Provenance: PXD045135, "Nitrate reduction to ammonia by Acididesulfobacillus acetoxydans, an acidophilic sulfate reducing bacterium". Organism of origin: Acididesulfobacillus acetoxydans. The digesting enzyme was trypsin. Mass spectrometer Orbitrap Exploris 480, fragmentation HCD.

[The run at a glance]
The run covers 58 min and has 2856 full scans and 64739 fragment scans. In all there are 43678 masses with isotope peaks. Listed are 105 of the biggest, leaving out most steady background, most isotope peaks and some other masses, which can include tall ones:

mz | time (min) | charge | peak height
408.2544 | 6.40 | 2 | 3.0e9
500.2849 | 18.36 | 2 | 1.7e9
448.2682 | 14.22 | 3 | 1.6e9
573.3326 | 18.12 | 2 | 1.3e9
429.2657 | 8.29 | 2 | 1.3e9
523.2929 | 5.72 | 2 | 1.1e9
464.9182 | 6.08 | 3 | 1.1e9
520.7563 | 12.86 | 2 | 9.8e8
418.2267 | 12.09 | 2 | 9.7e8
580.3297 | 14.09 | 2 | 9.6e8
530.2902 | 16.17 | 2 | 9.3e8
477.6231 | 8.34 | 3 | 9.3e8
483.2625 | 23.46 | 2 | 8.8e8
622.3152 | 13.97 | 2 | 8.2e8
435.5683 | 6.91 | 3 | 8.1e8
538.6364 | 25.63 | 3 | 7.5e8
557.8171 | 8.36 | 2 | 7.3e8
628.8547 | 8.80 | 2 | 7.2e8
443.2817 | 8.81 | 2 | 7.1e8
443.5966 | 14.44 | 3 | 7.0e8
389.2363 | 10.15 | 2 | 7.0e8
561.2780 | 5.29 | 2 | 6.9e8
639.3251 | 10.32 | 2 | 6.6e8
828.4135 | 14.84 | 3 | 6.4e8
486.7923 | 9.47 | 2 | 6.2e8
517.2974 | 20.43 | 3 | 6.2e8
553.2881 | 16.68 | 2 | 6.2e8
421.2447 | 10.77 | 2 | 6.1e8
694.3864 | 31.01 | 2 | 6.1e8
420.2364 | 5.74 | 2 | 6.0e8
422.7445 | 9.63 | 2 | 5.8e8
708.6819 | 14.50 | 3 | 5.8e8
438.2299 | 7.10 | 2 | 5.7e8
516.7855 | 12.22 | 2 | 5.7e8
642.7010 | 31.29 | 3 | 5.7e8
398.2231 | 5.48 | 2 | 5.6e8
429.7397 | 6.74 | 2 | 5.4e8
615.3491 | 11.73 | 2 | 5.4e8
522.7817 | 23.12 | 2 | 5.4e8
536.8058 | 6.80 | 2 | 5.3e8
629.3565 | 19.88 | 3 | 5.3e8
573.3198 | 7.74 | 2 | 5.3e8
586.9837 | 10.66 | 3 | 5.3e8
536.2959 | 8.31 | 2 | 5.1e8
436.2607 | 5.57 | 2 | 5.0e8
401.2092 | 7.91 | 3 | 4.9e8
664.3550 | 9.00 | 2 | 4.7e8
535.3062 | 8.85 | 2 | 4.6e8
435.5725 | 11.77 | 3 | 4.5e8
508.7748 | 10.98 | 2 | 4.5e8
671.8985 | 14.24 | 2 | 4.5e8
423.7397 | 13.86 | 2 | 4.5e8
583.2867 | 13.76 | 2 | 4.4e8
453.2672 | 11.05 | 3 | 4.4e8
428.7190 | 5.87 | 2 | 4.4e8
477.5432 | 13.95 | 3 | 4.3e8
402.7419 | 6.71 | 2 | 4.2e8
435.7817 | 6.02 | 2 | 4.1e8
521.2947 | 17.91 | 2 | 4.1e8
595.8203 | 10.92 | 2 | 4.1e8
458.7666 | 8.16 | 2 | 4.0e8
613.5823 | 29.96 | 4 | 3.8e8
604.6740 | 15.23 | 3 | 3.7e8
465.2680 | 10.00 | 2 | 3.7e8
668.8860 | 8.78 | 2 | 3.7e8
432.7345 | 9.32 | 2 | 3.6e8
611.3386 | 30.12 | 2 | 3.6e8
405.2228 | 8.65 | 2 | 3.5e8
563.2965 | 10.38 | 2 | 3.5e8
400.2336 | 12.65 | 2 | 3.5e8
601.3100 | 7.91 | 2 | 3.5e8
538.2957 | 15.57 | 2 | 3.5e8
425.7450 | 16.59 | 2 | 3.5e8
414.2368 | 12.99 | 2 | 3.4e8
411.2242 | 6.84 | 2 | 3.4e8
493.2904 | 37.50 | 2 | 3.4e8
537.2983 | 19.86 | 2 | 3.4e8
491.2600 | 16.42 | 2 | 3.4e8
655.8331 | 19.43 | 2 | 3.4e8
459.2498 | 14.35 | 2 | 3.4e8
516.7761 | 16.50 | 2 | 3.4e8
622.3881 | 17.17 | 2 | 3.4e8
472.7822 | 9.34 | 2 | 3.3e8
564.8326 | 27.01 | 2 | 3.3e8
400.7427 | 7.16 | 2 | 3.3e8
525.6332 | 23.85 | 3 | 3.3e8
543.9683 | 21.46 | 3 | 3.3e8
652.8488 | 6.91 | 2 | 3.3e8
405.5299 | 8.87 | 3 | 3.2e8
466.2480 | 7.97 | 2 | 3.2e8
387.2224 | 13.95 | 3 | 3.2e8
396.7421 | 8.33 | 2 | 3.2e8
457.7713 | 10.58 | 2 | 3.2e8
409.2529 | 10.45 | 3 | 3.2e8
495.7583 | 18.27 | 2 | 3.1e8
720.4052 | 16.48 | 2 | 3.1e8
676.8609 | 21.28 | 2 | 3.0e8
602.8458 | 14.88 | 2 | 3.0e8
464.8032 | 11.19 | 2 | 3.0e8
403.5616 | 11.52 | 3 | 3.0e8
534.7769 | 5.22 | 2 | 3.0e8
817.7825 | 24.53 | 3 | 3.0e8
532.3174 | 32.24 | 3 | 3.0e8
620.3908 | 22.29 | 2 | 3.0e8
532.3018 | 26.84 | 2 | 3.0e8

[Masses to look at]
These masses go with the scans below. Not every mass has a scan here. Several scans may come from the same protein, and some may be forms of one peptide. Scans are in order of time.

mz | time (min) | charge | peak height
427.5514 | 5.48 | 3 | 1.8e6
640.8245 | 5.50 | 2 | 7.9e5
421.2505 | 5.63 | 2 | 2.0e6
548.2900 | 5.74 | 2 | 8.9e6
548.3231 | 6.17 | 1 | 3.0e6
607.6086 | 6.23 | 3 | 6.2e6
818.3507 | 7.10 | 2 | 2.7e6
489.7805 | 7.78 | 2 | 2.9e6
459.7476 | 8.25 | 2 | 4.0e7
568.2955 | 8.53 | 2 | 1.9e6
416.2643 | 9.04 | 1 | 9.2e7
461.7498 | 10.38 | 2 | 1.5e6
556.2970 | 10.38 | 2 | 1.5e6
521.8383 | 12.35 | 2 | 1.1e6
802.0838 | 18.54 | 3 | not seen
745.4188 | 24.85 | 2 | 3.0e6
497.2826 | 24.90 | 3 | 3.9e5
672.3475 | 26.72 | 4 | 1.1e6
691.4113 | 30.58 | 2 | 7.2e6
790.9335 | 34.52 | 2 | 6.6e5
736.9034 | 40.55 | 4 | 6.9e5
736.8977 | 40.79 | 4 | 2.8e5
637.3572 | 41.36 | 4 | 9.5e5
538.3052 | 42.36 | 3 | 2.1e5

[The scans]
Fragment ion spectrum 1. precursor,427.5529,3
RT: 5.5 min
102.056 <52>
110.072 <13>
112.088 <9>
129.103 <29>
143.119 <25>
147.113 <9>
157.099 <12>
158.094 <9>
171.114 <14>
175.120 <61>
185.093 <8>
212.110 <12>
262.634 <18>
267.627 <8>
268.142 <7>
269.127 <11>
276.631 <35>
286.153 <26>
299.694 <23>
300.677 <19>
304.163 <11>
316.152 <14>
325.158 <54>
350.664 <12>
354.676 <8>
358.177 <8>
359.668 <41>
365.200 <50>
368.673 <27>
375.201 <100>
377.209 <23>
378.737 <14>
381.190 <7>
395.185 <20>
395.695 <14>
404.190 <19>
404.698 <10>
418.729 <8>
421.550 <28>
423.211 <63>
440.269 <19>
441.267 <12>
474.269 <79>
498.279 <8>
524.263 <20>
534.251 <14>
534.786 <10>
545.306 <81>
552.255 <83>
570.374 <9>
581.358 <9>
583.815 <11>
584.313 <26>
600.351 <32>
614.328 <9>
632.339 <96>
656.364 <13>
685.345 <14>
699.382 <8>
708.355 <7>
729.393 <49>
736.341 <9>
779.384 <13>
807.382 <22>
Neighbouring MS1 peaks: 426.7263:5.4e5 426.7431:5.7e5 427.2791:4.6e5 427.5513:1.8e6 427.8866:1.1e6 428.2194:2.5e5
Putative peptide: ERHEPSAVAER
How sure: firm, 99%
Source protein: HTH domain protein (DEACI_1286, A0A8S0WIM2)
Interpreted peaks: 102.056 a1+ | 110.072 H immonium | 112.088 R-NH3 immonium | 143.119 int AV-CO | 157.099 int PS-CO | 158.094 y1-NH3+ | 171.114 int AV | 175.120 y1+ | 185.093 int PS | 212.110 b3++ | 267.627 b4-H2O++ | 268.142 b2-H2O+ | 269.127 b2-NH3+ | 276.631 b4++ | 286.153 b2+ | 304.163 y2+ | 316.152 b5-H2O++ | 325.158 b5++ | 358.177 y3-NH3+ | 359.668 b6-H2O++ | 365.200 y7++ | 368.673 b6++ | 375.201 y3+ | 395.185 b7-H2O++ | 404.190 b7++ | 421.550 precursor-H2O+++ | 423.211 b3+ | 474.269 y4+ | 524.263 a4+ | 545.306 y5+ | 552.255 b4+ | 614.328 y6-H2O+ | 632.339 y6+ | 729.393 y7+ | 736.341 b6+ | 779.384 a7+ | 807.382 b7+

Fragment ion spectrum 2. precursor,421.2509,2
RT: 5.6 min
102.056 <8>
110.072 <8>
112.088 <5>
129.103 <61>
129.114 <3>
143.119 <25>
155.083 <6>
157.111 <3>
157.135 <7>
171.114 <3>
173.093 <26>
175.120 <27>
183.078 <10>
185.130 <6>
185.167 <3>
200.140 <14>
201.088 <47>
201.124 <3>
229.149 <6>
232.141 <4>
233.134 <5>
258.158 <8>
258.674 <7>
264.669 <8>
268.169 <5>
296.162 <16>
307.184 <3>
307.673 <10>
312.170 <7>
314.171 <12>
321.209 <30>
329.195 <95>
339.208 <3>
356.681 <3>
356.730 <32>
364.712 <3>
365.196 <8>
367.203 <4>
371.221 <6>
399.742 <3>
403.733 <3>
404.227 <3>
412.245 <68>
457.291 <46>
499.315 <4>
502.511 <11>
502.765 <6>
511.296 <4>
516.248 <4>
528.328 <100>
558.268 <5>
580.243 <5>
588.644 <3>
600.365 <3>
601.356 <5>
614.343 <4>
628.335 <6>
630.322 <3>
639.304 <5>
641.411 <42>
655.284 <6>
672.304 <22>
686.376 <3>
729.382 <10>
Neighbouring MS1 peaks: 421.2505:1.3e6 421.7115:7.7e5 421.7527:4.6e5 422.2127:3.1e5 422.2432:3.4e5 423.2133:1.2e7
Putative peptide: EALAKPGR
How sure: firm, 99%
Source protein: DNA topoisomerase 3 (topB, A0A8S0VX17)
Interpreted peaks: 102.056 a1+ | 112.088 R-NH3 immonium | 129.114 R immonium | 155.083 int PG | 157.111 y1-H2O+ | 157.135 int AL-CO | 173.093 a2+ | 175.120 y1+ | 183.078 b2-H2O+ | 185.130 int AL | 200.140 int AK | 201.088 b2+ | 229.149 y4++ | 232.141 y2+ | 264.669 y5++ | 296.162 b3-H2O+ | 312.170 y3-NH3+ | 314.171 b3+ | 321.209 y6++ | 329.195 y3+ | 356.730 y7++ | 367.203 b4-H2O+ | 412.245 precursor-H2O++ | 457.291 y4+ | 511.296 y5-NH3+ | 528.328 y5+ | 641.411 y6+

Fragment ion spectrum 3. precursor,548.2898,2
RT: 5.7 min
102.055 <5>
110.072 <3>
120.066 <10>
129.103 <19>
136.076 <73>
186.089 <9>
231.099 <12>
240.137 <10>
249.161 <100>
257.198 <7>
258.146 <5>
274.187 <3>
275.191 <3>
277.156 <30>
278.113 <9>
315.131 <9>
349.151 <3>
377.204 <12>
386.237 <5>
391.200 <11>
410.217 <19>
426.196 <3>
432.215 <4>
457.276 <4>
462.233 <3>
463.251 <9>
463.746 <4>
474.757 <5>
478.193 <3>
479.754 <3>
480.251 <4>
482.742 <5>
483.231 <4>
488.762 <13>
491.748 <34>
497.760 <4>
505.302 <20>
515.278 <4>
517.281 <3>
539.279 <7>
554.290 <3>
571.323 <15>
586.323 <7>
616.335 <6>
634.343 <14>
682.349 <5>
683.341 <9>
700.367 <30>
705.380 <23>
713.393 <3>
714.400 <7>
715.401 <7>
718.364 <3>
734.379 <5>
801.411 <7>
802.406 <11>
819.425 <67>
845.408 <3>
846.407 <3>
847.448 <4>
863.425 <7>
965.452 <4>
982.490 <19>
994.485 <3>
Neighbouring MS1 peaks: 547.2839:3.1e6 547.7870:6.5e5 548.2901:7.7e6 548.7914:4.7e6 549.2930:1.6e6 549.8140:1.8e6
Putative peptide: LYNAEKKET
How sure: firm, 99%
Source protein: Glutamate--tRNA ligase (gltX, A0A8S0XXG8)
Interpreted peaks: 102.055 y1-H2O+ | 120.066 y1+ | 136.076 Y immonium | 186.089 int NA | 231.099 y2-H2O+ | 240.137 int EK-H2O | 249.161 a2+ | 257.198 int KK | 258.146 int EK | 277.156 b2+ | 278.113 int YN | 315.131 int NAE | 349.151 int YNA | 377.204 y3+ | 391.200 b3+ | 410.217 y7++ | 457.276 int AEKK | 462.233 b4+ | 478.193 int YNAE | 479.754 b8-H2O++ | 480.251 b8-NH3++ | 482.742 y8-H2O++ | 483.231 y8-NH3++ | 488.762 b8++ | 491.748 y8++ | 505.302 y4+ | 616.335 y5-H2O+ | 634.343 y5+ | 705.380 y6+ | 801.411 y7-H2O+ | 802.406 y7-NH3+ | 819.425 y7+ | 965.452 y8-NH3+ | 982.490 y8+

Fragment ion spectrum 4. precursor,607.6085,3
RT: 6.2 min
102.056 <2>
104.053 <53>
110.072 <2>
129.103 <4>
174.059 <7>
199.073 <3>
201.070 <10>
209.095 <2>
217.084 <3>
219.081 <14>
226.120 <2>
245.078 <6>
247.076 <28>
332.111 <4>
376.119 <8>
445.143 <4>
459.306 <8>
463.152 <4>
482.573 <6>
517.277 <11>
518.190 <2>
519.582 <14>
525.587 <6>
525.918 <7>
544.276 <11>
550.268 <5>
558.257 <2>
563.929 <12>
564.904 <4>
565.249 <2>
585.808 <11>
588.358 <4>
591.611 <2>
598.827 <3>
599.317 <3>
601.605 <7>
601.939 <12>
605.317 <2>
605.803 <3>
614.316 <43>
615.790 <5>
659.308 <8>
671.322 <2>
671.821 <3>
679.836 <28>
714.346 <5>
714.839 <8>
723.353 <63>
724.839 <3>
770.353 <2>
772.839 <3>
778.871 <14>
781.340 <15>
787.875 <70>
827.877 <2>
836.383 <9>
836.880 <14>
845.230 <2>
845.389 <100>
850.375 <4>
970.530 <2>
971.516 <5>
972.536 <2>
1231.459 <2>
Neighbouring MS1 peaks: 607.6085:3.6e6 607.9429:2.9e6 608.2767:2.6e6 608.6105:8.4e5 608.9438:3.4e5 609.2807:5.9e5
Putative peptide: MDESMGHSSRDEVRGK
How sure: firm, 99%
Source protein: DUF4264 domain-containing protein (DEACI_1937, A0A8S0VWV7)
Interpreted peaks: 102.056 E immonium | 104.053 M immonium | 110.072 H immonium | 129.103 y1-H2O+ | 199.073 int ES-H2O | 217.084 int ES | 219.081 a2+ | 245.078 int DE | 247.076 b2+ | 332.111 int DES | 376.119 b3+ | 445.143 b4-H2O+ | 459.306 y4+ | 463.152 b4+ | 482.573 y13+++ | 517.277 y9++ | 525.587 y14+++ | 525.918 y14+++ isotope | 563.929 y15+++ | 585.808 y10++ | 601.605 precursor-H2O+++ | 601.939 precursor-NH3+++ | 605.317 y11-H2O++ | 605.803 y11-NH3++ | 614.316 y11++ | 671.322 y12-NH3++ | 671.821 y12-NH3++ isotope | 679.836 y12++ | 714.346 y13-H2O++ | 714.839 y13-NH3++ | 723.353 y13++ | 778.871 y14-H2O++ | 787.875 y14++ | 836.383 y15-H2O++ | 836.880 y15-NH3++ | 845.389 y15++

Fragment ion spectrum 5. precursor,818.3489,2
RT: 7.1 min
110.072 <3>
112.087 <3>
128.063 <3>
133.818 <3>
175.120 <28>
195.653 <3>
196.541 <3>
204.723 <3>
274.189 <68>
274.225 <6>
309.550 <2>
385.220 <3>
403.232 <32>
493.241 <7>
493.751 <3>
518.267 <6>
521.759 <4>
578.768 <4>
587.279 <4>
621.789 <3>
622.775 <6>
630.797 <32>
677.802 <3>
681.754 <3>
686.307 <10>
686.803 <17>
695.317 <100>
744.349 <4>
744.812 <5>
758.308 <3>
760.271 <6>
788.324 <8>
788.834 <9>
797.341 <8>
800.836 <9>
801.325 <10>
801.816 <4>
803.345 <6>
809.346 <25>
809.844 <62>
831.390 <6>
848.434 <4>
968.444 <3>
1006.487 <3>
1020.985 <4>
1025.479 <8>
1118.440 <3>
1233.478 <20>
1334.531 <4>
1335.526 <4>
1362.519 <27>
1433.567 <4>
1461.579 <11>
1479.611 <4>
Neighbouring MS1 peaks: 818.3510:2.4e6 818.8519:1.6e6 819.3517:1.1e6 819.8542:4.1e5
Relative to scan 4, this peptide measures about 185.12 Da lighter. Moved by the same mass, divided by the ion's charge: that scan's y4+ to 274.189 (y2+ here), y10++ to 493.241 (y8++ here), y11++ to 521.759 (y9++ here), y12++ to 587.279 (y10++ here), y13++ to 630.797 (y11++ here).
Putative peptide: MDESMGHSSRDEVR
How sure: firm, 99%
Source protein: DUF4264 domain-containing protein (DEACI_1937, A0A8S0VWV7)
Interpreted peaks: 110.072 H immonium | 112.087 R-NH3 immonium | 175.120 y1+ | 274.189 y2+ | 385.220 y3-H2O+ | 403.232 y3+ | 493.241 y8++ | 518.267 y4+ | 521.759 y9++ | 578.768 y10-NH3++ | 587.279 y10++ | 621.789 y11-H2O++ | 630.797 y11++ | 681.754 b12++ | 686.307 y12-H2O++ | 686.803 y12-NH3++ | 695.317 y12++ | 809.346 precursor-H2O++ | 809.844 precursor-NH3++ | 831.390 y7-NH3+ | 848.434 y7+ | 1025.479 y9-NH3+ | 1118.440 b10+ | 1233.478 b11+ | 1362.519 b12+ | 1461.579 b13+

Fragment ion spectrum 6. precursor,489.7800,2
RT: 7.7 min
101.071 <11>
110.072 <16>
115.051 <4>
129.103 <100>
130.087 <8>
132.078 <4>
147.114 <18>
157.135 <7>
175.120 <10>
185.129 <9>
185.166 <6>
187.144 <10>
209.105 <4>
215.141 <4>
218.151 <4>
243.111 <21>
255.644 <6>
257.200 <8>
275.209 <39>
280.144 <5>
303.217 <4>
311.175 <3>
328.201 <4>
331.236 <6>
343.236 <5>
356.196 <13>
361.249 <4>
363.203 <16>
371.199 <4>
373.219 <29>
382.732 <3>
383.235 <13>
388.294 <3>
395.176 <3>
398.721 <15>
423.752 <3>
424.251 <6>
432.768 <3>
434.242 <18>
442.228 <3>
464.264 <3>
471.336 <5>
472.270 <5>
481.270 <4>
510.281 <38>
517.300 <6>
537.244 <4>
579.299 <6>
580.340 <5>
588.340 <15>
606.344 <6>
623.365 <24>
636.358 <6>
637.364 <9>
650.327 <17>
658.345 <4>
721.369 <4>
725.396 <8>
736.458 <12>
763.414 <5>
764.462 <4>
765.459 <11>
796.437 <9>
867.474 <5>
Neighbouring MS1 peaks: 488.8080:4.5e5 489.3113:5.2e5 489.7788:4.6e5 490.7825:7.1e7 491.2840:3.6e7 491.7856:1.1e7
Putative peptide: GGQLIHPTR
How sure: firm, 99%
Source protein: Glutamate--tRNA ligase (gltX, A0A8S0XXG8)
Interpreted peaks: 101.071 Q immonium | 110.072 H immonium | 115.051 b2+ | 175.120 y1+ | 243.111 b3+ | 255.644 y4++ | 328.201 a4+ | 356.196 b4+ | 373.219 y3+ | 423.752 y7-H2O++ | 424.251 y7-NH3++ | 481.270 precursor-NH3++ | 510.281 y4+ | 606.344 b6+ | 623.365 y5+ | 736.458 y6+

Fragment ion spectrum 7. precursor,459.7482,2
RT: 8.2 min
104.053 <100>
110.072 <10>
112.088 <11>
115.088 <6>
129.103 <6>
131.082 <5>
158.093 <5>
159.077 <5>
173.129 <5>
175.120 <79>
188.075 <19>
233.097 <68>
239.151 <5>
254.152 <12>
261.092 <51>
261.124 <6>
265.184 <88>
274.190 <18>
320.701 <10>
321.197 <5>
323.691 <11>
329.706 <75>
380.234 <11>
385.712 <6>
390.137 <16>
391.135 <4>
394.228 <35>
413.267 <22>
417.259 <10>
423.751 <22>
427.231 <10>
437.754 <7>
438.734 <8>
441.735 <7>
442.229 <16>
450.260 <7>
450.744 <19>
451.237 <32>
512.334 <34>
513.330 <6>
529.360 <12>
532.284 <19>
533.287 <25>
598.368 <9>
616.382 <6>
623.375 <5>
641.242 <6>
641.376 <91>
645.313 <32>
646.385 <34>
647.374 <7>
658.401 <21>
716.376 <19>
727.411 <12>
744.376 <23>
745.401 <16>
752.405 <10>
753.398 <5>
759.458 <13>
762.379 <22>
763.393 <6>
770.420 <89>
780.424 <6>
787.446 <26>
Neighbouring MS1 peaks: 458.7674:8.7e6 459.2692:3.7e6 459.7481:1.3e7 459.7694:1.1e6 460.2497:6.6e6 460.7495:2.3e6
Putative peptide: MEEVRVR
How sure: firm, 99%
Source protein: Glutamate--tRNA ligase (gltX, A0A8S0XXG8)
Interpreted peaks: 104.053 M immonium | 112.088 R-NH3 immonium | 158.093 y1-NH3+ | 175.120 y1+ | 233.097 a2+ | 261.092 b2+ | 265.184 y4++ | 274.190 y2+ | 320.701 y5-H2O++ | 329.706 y5++ | 385.712 y6-NH3++ | 390.137 b3+ | 394.228 y6++ | 413.267 y3-NH3+ | 450.744 precursor-H2O++ | 451.237 precursor-NH3++ | 512.334 y4-NH3+ | 529.360 y4+ | 641.376 y5-NH3+ | 658.401 y5+ | 716.376 a6+ | 744.376 b6+ | 770.420 y6-NH3+ | 787.446 y6+

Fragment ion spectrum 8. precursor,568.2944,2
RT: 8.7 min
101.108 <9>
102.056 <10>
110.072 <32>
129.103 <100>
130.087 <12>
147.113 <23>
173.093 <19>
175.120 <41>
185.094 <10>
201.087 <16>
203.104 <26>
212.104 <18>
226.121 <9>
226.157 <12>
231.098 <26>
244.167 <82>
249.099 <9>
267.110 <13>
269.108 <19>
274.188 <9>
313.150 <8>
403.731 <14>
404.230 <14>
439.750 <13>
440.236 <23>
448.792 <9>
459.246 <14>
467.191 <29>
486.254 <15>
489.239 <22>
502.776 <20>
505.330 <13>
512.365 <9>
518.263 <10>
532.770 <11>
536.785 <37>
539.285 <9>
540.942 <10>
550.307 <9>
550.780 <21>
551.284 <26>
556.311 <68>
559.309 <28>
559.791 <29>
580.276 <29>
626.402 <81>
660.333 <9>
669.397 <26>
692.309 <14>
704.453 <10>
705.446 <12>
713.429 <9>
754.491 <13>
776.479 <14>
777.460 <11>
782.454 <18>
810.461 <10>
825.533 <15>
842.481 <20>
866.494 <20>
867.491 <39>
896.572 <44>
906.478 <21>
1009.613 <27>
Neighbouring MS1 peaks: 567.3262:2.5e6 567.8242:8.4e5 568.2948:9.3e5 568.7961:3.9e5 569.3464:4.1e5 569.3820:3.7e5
Putative peptide: AEEHLPNTPK
How sure: firm, 99%
Source protein: Glutamate--tRNA ligase (gltX, A0A8S0XXG8)
Interpreted peaks: 101.108 K immonium | 102.056 E immonium | 110.072 H immonium | 129.103 y1-H2O+ | 130.087 y1-NH3+ | 147.113 y1+ | 173.093 a2+ | 201.087 b2+ | 226.157 y2-H2O+ | 244.167 y2+ | 313.150 int PNT | 403.731 y7++ | 404.230 y7++ isotope | 459.246 y8-H2O++ | 467.191 b4+ | 532.770 y9++ | 539.285 y5-NH3+ | 556.311 y5+ | 580.276 b5+ | 669.397 y6+

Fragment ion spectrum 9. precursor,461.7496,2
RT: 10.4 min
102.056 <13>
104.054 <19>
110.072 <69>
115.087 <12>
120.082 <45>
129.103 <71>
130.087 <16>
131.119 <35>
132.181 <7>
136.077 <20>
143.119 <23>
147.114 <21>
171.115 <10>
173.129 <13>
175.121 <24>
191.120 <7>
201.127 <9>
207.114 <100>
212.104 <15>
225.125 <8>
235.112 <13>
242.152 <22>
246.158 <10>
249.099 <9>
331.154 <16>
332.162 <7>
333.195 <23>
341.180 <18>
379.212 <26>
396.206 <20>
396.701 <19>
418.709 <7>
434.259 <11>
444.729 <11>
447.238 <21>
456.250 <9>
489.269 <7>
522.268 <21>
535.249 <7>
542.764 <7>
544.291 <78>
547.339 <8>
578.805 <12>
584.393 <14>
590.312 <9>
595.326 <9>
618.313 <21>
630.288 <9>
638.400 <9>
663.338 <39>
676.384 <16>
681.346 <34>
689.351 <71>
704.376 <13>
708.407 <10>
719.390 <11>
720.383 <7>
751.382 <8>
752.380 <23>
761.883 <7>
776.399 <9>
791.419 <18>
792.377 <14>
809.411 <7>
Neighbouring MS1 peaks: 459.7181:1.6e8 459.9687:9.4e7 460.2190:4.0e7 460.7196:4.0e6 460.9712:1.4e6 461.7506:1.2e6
Putative peptide: LQHPNWK
How sure: firm, 99%
Source protein: 1-deoxy-D-xylulose 5-phosphate reductoisomerase (dxr, A0A8S0XZQ8)
Interpreted peaks: 110.072 H immonium | 129.103 y1-H2O+ | 130.087 y1-NH3+ | 147.114 y1+ | 225.125 b2-NH3+ | 242.152 b2+ | 333.195 y2+ | 341.180 y5++ | 379.212 b3+ | 396.701 y6-NH3++ | 447.238 y3+ | 535.249 int HPNW | 544.291 y4+ | 590.312 b5+ | 681.346 y5+ | 792.377 y6-NH3+ | 809.411 y6+

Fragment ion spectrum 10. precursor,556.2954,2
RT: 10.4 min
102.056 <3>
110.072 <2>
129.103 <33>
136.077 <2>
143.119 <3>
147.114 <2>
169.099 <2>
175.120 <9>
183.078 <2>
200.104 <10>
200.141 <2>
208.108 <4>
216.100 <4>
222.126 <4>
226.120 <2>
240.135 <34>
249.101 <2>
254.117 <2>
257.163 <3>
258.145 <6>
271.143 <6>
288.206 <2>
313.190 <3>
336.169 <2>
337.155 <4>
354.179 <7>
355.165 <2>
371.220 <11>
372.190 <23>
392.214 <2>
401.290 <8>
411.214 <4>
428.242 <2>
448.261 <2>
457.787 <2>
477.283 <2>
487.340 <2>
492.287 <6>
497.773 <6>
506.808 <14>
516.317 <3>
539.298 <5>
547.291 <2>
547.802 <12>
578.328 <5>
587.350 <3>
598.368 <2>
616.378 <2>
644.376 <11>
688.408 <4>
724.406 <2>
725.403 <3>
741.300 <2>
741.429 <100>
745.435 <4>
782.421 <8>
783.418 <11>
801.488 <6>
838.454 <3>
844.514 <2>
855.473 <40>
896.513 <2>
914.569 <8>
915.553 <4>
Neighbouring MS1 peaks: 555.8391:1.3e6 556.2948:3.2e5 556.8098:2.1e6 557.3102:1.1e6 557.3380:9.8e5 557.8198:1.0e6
Putative peptide: ESLGFTSSKR
How sure: good, 90%
Source protein: DNA topoisomerase 3 (topB, A0A8S0VX17)
Interpreted peaks: 102.056 a1+ | 175.120 y1+ | 448.261 y8++ | 477.283 y4+ | 547.291 precursor-H2O++ | 578.328 y5+ | 725.403 y6+ | 782.421 y7+

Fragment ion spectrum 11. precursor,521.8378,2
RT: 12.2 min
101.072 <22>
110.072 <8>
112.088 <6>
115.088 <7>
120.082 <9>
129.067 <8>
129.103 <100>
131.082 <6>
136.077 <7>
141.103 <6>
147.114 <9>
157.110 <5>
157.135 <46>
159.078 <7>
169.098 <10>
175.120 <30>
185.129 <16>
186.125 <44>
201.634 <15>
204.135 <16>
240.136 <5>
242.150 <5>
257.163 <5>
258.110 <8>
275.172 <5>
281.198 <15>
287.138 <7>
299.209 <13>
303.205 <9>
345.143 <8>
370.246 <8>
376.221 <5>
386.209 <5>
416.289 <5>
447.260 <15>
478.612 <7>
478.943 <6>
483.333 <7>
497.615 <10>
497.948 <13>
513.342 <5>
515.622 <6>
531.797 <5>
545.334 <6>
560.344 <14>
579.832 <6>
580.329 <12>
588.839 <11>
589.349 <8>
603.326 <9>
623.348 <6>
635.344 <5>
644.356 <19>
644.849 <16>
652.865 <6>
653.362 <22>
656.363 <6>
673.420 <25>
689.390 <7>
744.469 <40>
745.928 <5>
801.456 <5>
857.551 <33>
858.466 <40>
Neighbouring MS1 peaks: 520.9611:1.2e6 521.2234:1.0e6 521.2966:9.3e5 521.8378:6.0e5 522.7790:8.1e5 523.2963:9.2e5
Putative peptide: GKLALIATQK
How sure: firm, 99%
Source protein: DUF4264 domain-containing protein (DEACI_1937, A0A8S0VWV7)
Interpreted peaks: 101.072 Q immonium | 129.103 y1-H2O+ | 147.114 y1+ | 169.098 b2-NH3+ | 186.125 b2+ | 257.163 y2-H2O+ | 275.172 y2+ | 281.198 b3-H2O+ | 299.209 b3+ | 370.246 b4+ | 376.221 y3+ | 447.260 y4+ | 483.333 b5+ | 560.344 y5+ | 744.469 y7+ | 857.551 y8+

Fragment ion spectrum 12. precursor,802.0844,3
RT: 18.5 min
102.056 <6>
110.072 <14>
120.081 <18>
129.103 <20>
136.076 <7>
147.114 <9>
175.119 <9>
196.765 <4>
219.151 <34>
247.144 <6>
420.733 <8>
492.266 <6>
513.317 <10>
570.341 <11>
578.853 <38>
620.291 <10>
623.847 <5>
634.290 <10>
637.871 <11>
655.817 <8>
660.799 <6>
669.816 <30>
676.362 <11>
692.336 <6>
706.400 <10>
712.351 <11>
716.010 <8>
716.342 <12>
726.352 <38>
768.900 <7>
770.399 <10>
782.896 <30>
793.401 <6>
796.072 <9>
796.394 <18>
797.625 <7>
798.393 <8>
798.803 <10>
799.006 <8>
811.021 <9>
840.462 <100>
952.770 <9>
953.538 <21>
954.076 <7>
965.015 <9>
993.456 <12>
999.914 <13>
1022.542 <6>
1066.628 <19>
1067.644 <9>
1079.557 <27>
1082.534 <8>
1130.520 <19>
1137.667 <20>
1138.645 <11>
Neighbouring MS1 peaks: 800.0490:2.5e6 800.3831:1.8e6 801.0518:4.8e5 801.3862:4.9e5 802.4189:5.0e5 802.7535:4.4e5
Putative peptide: FVDDSKVSDHHALIPTEQPLR
How sure: firm, 99%
Source protein: DNA topoisomerase 3 (topB, A0A8S0VX17)
Interpreted peaks: 102.056 E immonium | 110.072 H immonium | 120.081 F immonium | 175.119 y1+ | 219.151 a2+ | 247.144 b2+ | 420.733 y7++ | 513.317 y4+ | 634.290 b11++ | 637.871 y11++ | 660.799 b12-H2O++ | 669.816 b12++ | 692.336 b6+ | 706.400 y12++ | 726.352 b13++ | 782.896 b14++ | 796.072 precursor-H2O+++ | 840.462 y7+ | 953.538 y8+ | 993.456 b9+ | 1066.628 y9+ | 1079.557 y19++ | 1130.520 b10+ | 1137.667 y10+

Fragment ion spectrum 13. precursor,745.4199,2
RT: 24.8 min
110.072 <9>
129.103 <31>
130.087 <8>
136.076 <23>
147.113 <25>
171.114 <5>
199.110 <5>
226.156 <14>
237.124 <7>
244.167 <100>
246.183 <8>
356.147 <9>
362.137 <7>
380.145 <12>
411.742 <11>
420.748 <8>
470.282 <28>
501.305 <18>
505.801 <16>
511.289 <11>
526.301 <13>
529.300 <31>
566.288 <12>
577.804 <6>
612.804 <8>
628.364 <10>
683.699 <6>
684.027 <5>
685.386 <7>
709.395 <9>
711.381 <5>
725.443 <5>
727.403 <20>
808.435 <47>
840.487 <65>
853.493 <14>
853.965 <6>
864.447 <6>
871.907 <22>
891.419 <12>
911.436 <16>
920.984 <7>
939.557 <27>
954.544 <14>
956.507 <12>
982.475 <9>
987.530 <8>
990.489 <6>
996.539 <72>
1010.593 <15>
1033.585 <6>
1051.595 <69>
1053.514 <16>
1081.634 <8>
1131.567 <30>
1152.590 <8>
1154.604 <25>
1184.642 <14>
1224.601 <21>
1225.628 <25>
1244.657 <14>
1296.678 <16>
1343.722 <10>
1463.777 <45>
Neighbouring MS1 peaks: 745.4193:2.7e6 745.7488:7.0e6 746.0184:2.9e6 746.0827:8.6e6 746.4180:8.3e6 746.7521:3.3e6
Putative peptide: LRGMAVGPYADLVK
How sure: good, 90%
Source protein: DNA topoisomerase 3 (topB, A0A8S0VX17)
Interpreted peaks: 129.103 y1-H2O+ | 130.087 y1-NH3+ | 136.076 Y immonium | 147.113 y1+ | 246.183 y2+ | 511.289 b5-H2O+ | 529.300 b5+ | 566.288 b11++ | 628.364 b6+ | 685.386 b7+ | 1131.567 b11+ | 1244.657 b12+ | 1343.722 b13+
Another precursor seems to contribute: YTDLPEEYPHVAEFHTMR/3 at m/z 745.68, with 380.145 b3+ | 891.419 y7+ | 990.489 y8+ | 1224.601 y10+

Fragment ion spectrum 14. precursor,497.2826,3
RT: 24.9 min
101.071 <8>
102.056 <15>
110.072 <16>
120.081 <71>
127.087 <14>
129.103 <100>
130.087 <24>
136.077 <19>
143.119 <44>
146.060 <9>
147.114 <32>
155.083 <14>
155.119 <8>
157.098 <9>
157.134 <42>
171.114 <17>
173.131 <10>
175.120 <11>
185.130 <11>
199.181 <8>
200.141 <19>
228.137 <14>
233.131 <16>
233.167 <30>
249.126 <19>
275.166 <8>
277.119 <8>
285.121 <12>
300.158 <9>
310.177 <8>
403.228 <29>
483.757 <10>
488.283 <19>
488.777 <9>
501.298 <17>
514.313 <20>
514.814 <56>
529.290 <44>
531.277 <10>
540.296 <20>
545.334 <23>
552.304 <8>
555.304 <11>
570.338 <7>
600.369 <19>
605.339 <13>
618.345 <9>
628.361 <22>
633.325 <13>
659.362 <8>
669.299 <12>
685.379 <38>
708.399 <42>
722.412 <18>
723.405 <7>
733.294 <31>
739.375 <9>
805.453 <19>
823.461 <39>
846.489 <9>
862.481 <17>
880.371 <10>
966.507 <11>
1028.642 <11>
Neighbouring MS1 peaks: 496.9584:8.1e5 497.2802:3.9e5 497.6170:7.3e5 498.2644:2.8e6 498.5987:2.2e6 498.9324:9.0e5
The same neutral mass as scan 13, at another charge and at about the same time. Shared peaks include that scan's b5+, b6+, b7+ and y1+.
Putative peptide: LRGMAVGPYADLVK
How sure: good, 90%
Source protein: DNA topoisomerase 3 (topB, A0A8S0VX17)
Interpreted peaks: 127.087 b2-NH3++ | 129.103 y1-H2O+ | 130.087 y1-NH3+ | 136.077 Y immonium | 147.114 y1+ | 228.137 int AVG | 300.158 int ADL | 403.228 y7++ | 501.298 a5+ | 529.290 b5+ | 545.334 y5+ | 600.369 a6+ | 628.361 b6+ | 685.379 b7+ | 708.399 y6+ | 805.453 y7+ | 862.481 y8+

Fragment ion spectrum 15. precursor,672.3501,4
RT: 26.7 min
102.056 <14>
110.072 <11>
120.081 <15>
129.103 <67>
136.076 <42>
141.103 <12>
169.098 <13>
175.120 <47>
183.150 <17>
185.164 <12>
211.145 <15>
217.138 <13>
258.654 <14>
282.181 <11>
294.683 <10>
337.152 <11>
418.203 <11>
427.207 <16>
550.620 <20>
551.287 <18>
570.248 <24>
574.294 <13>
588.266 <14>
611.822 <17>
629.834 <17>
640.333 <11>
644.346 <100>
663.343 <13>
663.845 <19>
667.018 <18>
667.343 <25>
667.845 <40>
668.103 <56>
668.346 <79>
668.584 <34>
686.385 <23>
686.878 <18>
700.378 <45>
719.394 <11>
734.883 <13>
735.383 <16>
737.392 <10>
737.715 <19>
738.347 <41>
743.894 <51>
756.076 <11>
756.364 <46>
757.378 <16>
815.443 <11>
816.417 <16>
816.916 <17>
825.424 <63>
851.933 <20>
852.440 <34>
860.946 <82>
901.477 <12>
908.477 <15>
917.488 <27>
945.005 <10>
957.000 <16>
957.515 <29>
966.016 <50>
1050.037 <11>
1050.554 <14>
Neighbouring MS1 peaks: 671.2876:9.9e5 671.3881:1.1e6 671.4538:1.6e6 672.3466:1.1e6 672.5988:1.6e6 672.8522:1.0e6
Putative peptide: ENKSEPAPLAYDLTELQRDANRR
How sure: good, 90%
Source protein: DNA topoisomerase 3 (topB, A0A8S0VX17)
Interpreted peaks: 102.056 a1+ | 136.076 Y immonium | 141.103 int PA-CO | 169.098 int PA | 175.120 y1+ | 183.150 int PL-CO | 211.145 int PL | 258.654 y4++ | 282.181 int APL | 418.203 b8-H2O++ | 427.207 b8++ | 550.620 y13+++ | 570.248 b5-H2O+ | 574.294 y14+++ | 588.266 b5+ | 629.834 y10++ | 644.346 y16+++ | 667.845 precursor-H2O++++ | 668.103 precursor-NH3++++ | 686.385 y11++ | 700.378 y18+++ | 734.883 y12-H2O++ | 735.383 y12-NH3++ | 738.347 b7-H2O+ | 743.894 y12++ | 756.364 b7+ | 816.417 y13-H2O++ | 816.916 y13-NH3++ | 825.424 y13++ | 851.933 y14-H2O++ | 852.440 y14-NH3++ | 860.946 y14++ | 908.477 y15-H2O++ | 917.488 y15++ | 957.000 y16-H2O++ | 957.515 y16-NH3++ | 966.016 y16++

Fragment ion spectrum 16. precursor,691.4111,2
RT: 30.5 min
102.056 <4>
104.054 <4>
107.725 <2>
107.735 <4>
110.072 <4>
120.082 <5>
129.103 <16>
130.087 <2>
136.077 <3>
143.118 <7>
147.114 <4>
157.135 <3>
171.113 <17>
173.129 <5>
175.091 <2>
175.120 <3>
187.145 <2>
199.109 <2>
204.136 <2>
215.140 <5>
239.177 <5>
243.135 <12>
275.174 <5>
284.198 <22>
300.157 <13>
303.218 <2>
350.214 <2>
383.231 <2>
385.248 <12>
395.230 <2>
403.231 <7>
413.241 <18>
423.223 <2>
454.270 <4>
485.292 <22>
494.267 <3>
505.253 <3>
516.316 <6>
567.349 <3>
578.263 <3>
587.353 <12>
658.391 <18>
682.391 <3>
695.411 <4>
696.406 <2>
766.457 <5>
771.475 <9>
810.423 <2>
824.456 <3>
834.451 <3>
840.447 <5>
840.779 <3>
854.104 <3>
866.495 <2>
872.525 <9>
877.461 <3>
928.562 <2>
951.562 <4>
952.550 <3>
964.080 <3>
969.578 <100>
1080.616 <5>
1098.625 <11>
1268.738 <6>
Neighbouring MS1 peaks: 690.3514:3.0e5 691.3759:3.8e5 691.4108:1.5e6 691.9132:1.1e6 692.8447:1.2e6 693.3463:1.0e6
Putative peptide: IGLEPTLAALQAGK
How sure: firm, 99%
Source protein: 1-deoxy-D-xylulose 5-phosphate reductoisomerase (dxr, A0A8S0XZQ8)
Interpreted peaks: 102.056 E immonium | 129.103 y1-H2O+ | 130.087 y1-NH3+ | 143.118 a2+ | 147.114 y1+ | 171.113 b2+ | 187.145 int TL-CO | 199.109 int PT | 204.136 y2+ | 215.140 int TL | 243.135 int LE | 275.174 y3+ | 284.198 b3+ | 300.157 int GLE | 383.231 int PTLA | 385.248 a4+ | 395.230 b4-H2O+ | 403.231 y4+ | 413.241 b4+ | 454.270 int PTLAA | 485.292 y10++ | 516.316 y5+ | 567.349 int PTLAAL | 587.353 y6+ | 658.391 y7+ | 771.475 y8+ | 866.495 b9+ | 872.525 y9+ | 951.562 y10-H2O+ | 952.550 y10-NH3+ | 969.578 y10+ | 1080.616 y11-H2O+ | 1098.625 y11+ | 1268.738 y13+

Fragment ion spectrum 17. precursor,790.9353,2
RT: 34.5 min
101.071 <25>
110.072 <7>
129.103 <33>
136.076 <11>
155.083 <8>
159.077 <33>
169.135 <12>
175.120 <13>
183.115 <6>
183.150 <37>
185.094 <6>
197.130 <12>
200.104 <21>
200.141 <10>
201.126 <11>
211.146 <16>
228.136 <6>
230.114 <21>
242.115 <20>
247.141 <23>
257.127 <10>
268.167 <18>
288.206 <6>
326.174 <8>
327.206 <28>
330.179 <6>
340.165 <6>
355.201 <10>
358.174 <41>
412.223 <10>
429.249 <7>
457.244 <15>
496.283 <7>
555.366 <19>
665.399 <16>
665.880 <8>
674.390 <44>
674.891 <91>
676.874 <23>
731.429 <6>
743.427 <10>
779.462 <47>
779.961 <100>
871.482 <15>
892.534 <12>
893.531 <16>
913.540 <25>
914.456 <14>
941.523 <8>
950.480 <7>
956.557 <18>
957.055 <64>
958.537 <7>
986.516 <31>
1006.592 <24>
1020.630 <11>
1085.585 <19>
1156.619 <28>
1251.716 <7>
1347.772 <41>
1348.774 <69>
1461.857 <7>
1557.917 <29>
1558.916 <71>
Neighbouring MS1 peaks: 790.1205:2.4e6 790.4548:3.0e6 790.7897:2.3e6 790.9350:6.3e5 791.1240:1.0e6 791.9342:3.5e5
Putative peptide: DLPVAVDQGMPGLLR
How sure: good, 90%
Source protein: 1-deoxy-D-xylulose 5-phosphate reductoisomerase (dxr, A0A8S0XZQ8)
Interpreted peaks: 101.071 Q immonium | 175.120 y1+ | 201.126 a2+ | 288.206 y2+ | 326.174 b3+ | 496.283 b5+ | 555.366 y5+ | 676.874 y13++ | 743.427 y7+ | 871.482 y8+ | 986.516 y9+ | 1085.585 y10+ | 1156.619 y11+

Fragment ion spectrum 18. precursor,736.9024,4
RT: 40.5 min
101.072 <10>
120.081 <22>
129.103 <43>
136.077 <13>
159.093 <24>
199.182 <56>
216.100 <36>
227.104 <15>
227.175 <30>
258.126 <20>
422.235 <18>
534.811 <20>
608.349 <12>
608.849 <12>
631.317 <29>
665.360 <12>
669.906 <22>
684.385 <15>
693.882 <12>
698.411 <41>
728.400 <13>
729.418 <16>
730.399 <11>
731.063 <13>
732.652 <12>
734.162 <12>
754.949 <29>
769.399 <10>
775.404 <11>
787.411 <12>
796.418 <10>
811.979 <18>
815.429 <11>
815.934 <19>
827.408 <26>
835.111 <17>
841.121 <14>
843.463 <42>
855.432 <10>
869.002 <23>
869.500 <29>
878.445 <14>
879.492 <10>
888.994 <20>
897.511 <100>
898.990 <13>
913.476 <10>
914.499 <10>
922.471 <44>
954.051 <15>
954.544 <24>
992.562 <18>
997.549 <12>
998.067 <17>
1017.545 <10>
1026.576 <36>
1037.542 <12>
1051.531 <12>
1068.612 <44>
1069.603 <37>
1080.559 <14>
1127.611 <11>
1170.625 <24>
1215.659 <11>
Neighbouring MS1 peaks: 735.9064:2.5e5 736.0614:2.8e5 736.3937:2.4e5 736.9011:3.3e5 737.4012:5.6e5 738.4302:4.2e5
Putative peptide: LISQYSDSGSIGNNLGDLLREALAKPGR
How sure: good, 90%
Source protein: DNA topoisomerase 3 (topB, A0A8S0VX17)
Interpreted peaks: 101.072 Q immonium | 136.077 Y immonium | 199.182 a2+ | 227.175 b2+ | 669.906 y12++ | 684.385 y20+++ | 698.411 y13++ | 732.652 precursor-NH3++++ | 754.949 y14++ | 811.979 y15++ | 835.111 y24+++ | 869.002 y16++ | 869.500 y16++ isotope | 888.994 y17-NH3++ | 897.511 y17++ | 954.051 y18++ | 997.549 y19++ | 1017.545 y20-NH3++ | 1069.603 y21++ | 1170.625 y23++

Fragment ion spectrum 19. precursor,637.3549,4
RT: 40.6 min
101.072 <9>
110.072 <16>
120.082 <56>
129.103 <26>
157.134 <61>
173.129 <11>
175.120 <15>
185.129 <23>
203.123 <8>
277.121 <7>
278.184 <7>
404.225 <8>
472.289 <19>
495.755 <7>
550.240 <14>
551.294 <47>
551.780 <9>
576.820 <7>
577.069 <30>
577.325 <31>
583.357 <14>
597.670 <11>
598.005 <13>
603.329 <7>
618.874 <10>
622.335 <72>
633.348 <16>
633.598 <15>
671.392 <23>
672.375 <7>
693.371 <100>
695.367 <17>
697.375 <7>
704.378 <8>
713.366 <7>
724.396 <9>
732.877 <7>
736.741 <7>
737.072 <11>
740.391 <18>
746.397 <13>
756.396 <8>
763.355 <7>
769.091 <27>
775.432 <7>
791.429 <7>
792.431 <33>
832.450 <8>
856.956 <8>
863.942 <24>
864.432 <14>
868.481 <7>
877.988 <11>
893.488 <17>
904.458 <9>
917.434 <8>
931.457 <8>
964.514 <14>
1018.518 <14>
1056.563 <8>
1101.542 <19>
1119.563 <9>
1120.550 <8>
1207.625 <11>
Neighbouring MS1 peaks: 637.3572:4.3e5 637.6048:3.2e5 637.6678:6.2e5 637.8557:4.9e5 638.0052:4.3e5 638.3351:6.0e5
Putative peptide: no peptide assigned
Part of the spectrum fits: ALFDEKGWATVAAFQTR/3 at m/z 637.67, with 175.120 y1+ | 185.129 b2+ | 404.225 y3+ | 551.294 y4+ | 622.335 y5+ | 693.371 y6+ | 792.431 y7+ | 893.488 y8+ | 1207.625 y11+

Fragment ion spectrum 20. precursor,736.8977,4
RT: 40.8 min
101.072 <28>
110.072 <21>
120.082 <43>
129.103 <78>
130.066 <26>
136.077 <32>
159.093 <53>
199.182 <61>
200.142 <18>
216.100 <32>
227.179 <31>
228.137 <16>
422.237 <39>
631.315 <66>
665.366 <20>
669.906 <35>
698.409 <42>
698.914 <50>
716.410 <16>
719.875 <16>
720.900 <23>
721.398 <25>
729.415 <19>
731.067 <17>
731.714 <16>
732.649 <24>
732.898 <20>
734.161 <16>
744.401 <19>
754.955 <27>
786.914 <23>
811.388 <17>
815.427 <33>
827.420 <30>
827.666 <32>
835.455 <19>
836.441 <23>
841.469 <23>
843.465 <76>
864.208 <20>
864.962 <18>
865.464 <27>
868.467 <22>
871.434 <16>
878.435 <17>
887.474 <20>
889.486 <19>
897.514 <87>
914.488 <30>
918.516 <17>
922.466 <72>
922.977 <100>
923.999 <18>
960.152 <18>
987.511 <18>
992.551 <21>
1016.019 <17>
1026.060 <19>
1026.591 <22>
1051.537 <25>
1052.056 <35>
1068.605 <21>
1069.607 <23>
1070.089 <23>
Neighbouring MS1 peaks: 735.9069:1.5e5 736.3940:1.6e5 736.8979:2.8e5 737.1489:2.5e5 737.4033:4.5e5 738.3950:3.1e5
The same precursor as scan 18 and at about the same time. The peaks in common include that scan's b2+, y12++, y13++, y14++, y17++ and y21++.
Putative peptide: LISQYSDSGSIGNNLGDLLREALAKPGR
How sure: good, 90%
Source protein: DNA topoisomerase 3 (topB, A0A8S0VX17)
Interpreted peaks: 101.072 Q immonium | 136.077 Y immonium | 199.182 a2+ | 227.179 b2+ | 665.366 y19+++ | 669.906 y12++ | 698.409 y13++ | 698.914 y13++ isotope | 732.649 precursor-NH3++++ | 732.898 precursor-NH3++++ isotope | 754.955 y14++ | 897.514 y17++ | 1026.060 y20++ | 1069.607 y21++

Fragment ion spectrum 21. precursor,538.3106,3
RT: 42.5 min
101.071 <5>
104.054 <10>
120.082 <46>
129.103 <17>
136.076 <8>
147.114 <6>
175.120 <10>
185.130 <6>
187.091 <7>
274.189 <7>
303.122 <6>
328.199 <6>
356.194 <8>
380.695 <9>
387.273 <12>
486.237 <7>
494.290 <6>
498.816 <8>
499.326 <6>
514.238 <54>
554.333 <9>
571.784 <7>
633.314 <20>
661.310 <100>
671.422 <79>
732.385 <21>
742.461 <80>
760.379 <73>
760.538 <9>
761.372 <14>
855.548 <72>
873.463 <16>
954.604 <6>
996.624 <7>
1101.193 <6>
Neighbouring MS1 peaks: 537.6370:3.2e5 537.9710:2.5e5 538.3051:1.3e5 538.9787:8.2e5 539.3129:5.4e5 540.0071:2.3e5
Putative peptide: not identified
Part of the spectrum fits: RGDGQFVLAGNIIVR/3 at m/z 538.98, with 175.120 y1+ | 274.189 y2+ | 387.273 y3+ | 514.238 b5+ | 671.422 y6+ | 742.461 y7+ | 760.379 b7+ | 873.463 b8+ | 954.604 y9+

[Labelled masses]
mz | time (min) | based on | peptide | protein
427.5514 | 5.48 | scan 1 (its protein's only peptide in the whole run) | ERHEPSAVAER | HTH domain protein (A0A8S0WIM2) (rests on one peptide)
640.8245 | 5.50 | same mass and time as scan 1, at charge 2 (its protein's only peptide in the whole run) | ERHEPSAVAER | HTH domain protein (A0A8S0WIM2) (rests on one peptide)
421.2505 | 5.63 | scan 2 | EALAKPGR | topB
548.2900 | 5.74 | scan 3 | LYNAEKKET | gltX
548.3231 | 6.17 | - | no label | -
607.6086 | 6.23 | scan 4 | MDESMGHSSRDEVRGK | DUF4264 domain-containing protein (A0A8S0VWV7)
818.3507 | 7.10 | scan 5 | MDESMGHSSRDEVR | DUF4264 domain-containing protein (A0A8S0VWV7)
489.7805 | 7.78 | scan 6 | GGQLIHPTR | gltX
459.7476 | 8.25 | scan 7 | MEEVRVR | gltX
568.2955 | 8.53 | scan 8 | AEEHLPNTPK | gltX
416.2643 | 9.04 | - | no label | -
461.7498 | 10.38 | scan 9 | LQHPNWK | dxr
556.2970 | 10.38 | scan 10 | ESLGFTSSKR | topB
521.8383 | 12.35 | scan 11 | GKLALIATQK | DUF4264 domain-containing protein (A0A8S0VWV7)
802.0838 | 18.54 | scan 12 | FVDDSKVSDHHALIPTEQPLR | topB
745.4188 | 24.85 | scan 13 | LRGMAVGPYADLVK | topB
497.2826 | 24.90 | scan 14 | LRGMAVGPYADLVK | topB
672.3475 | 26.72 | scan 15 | ENKSEPAPLAYDLTELQRDANRR | topB
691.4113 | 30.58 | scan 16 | IGLEPTLAALQAGK | dxr
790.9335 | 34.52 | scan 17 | DLPVAVDQGMPGLLR | dxr
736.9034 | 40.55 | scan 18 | LISQYSDSGSIGNNLGDLLREALAKPGR | topB
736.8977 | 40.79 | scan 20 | LISQYSDSGSIGNNLGDLLREALAKPGR | topB
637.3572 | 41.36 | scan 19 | no label | -
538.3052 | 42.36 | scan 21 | no label | -

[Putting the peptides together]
- Scans 2, 10, 12, 13, 14, 15, 18 and 20: 6 peptides of DNA topoisomerase 3 (topB, A0A8S0VX17). These scans cover residues 261-283, 327-340, 353-373, 642-651 and 659-686 of its 690 residues.
- Scans 3, 6, 7 and 8: 4 peptides of Glutamate--tRNA ligase (gltX, A0A8S0XXG8). These scans cover residues 1-7, 214-223, 443-451 and 488-496 of its 496 residues.
- Scans 4, 5 and 11: 3 peptides of DUF4264 domain-containing protein (DEACI_1937, A0A8S0VWV7). These scans cover residues 1-24 of its 66 residues.
- Scans 9, 16 and 17: 3 peptides of 1-deoxy-D-xylulose 5-phosphate reductoisomerase (dxr, A0A8S0XZQ8). These scans cover residues 71-85, 103-116 and 194-200 of its 382 residues.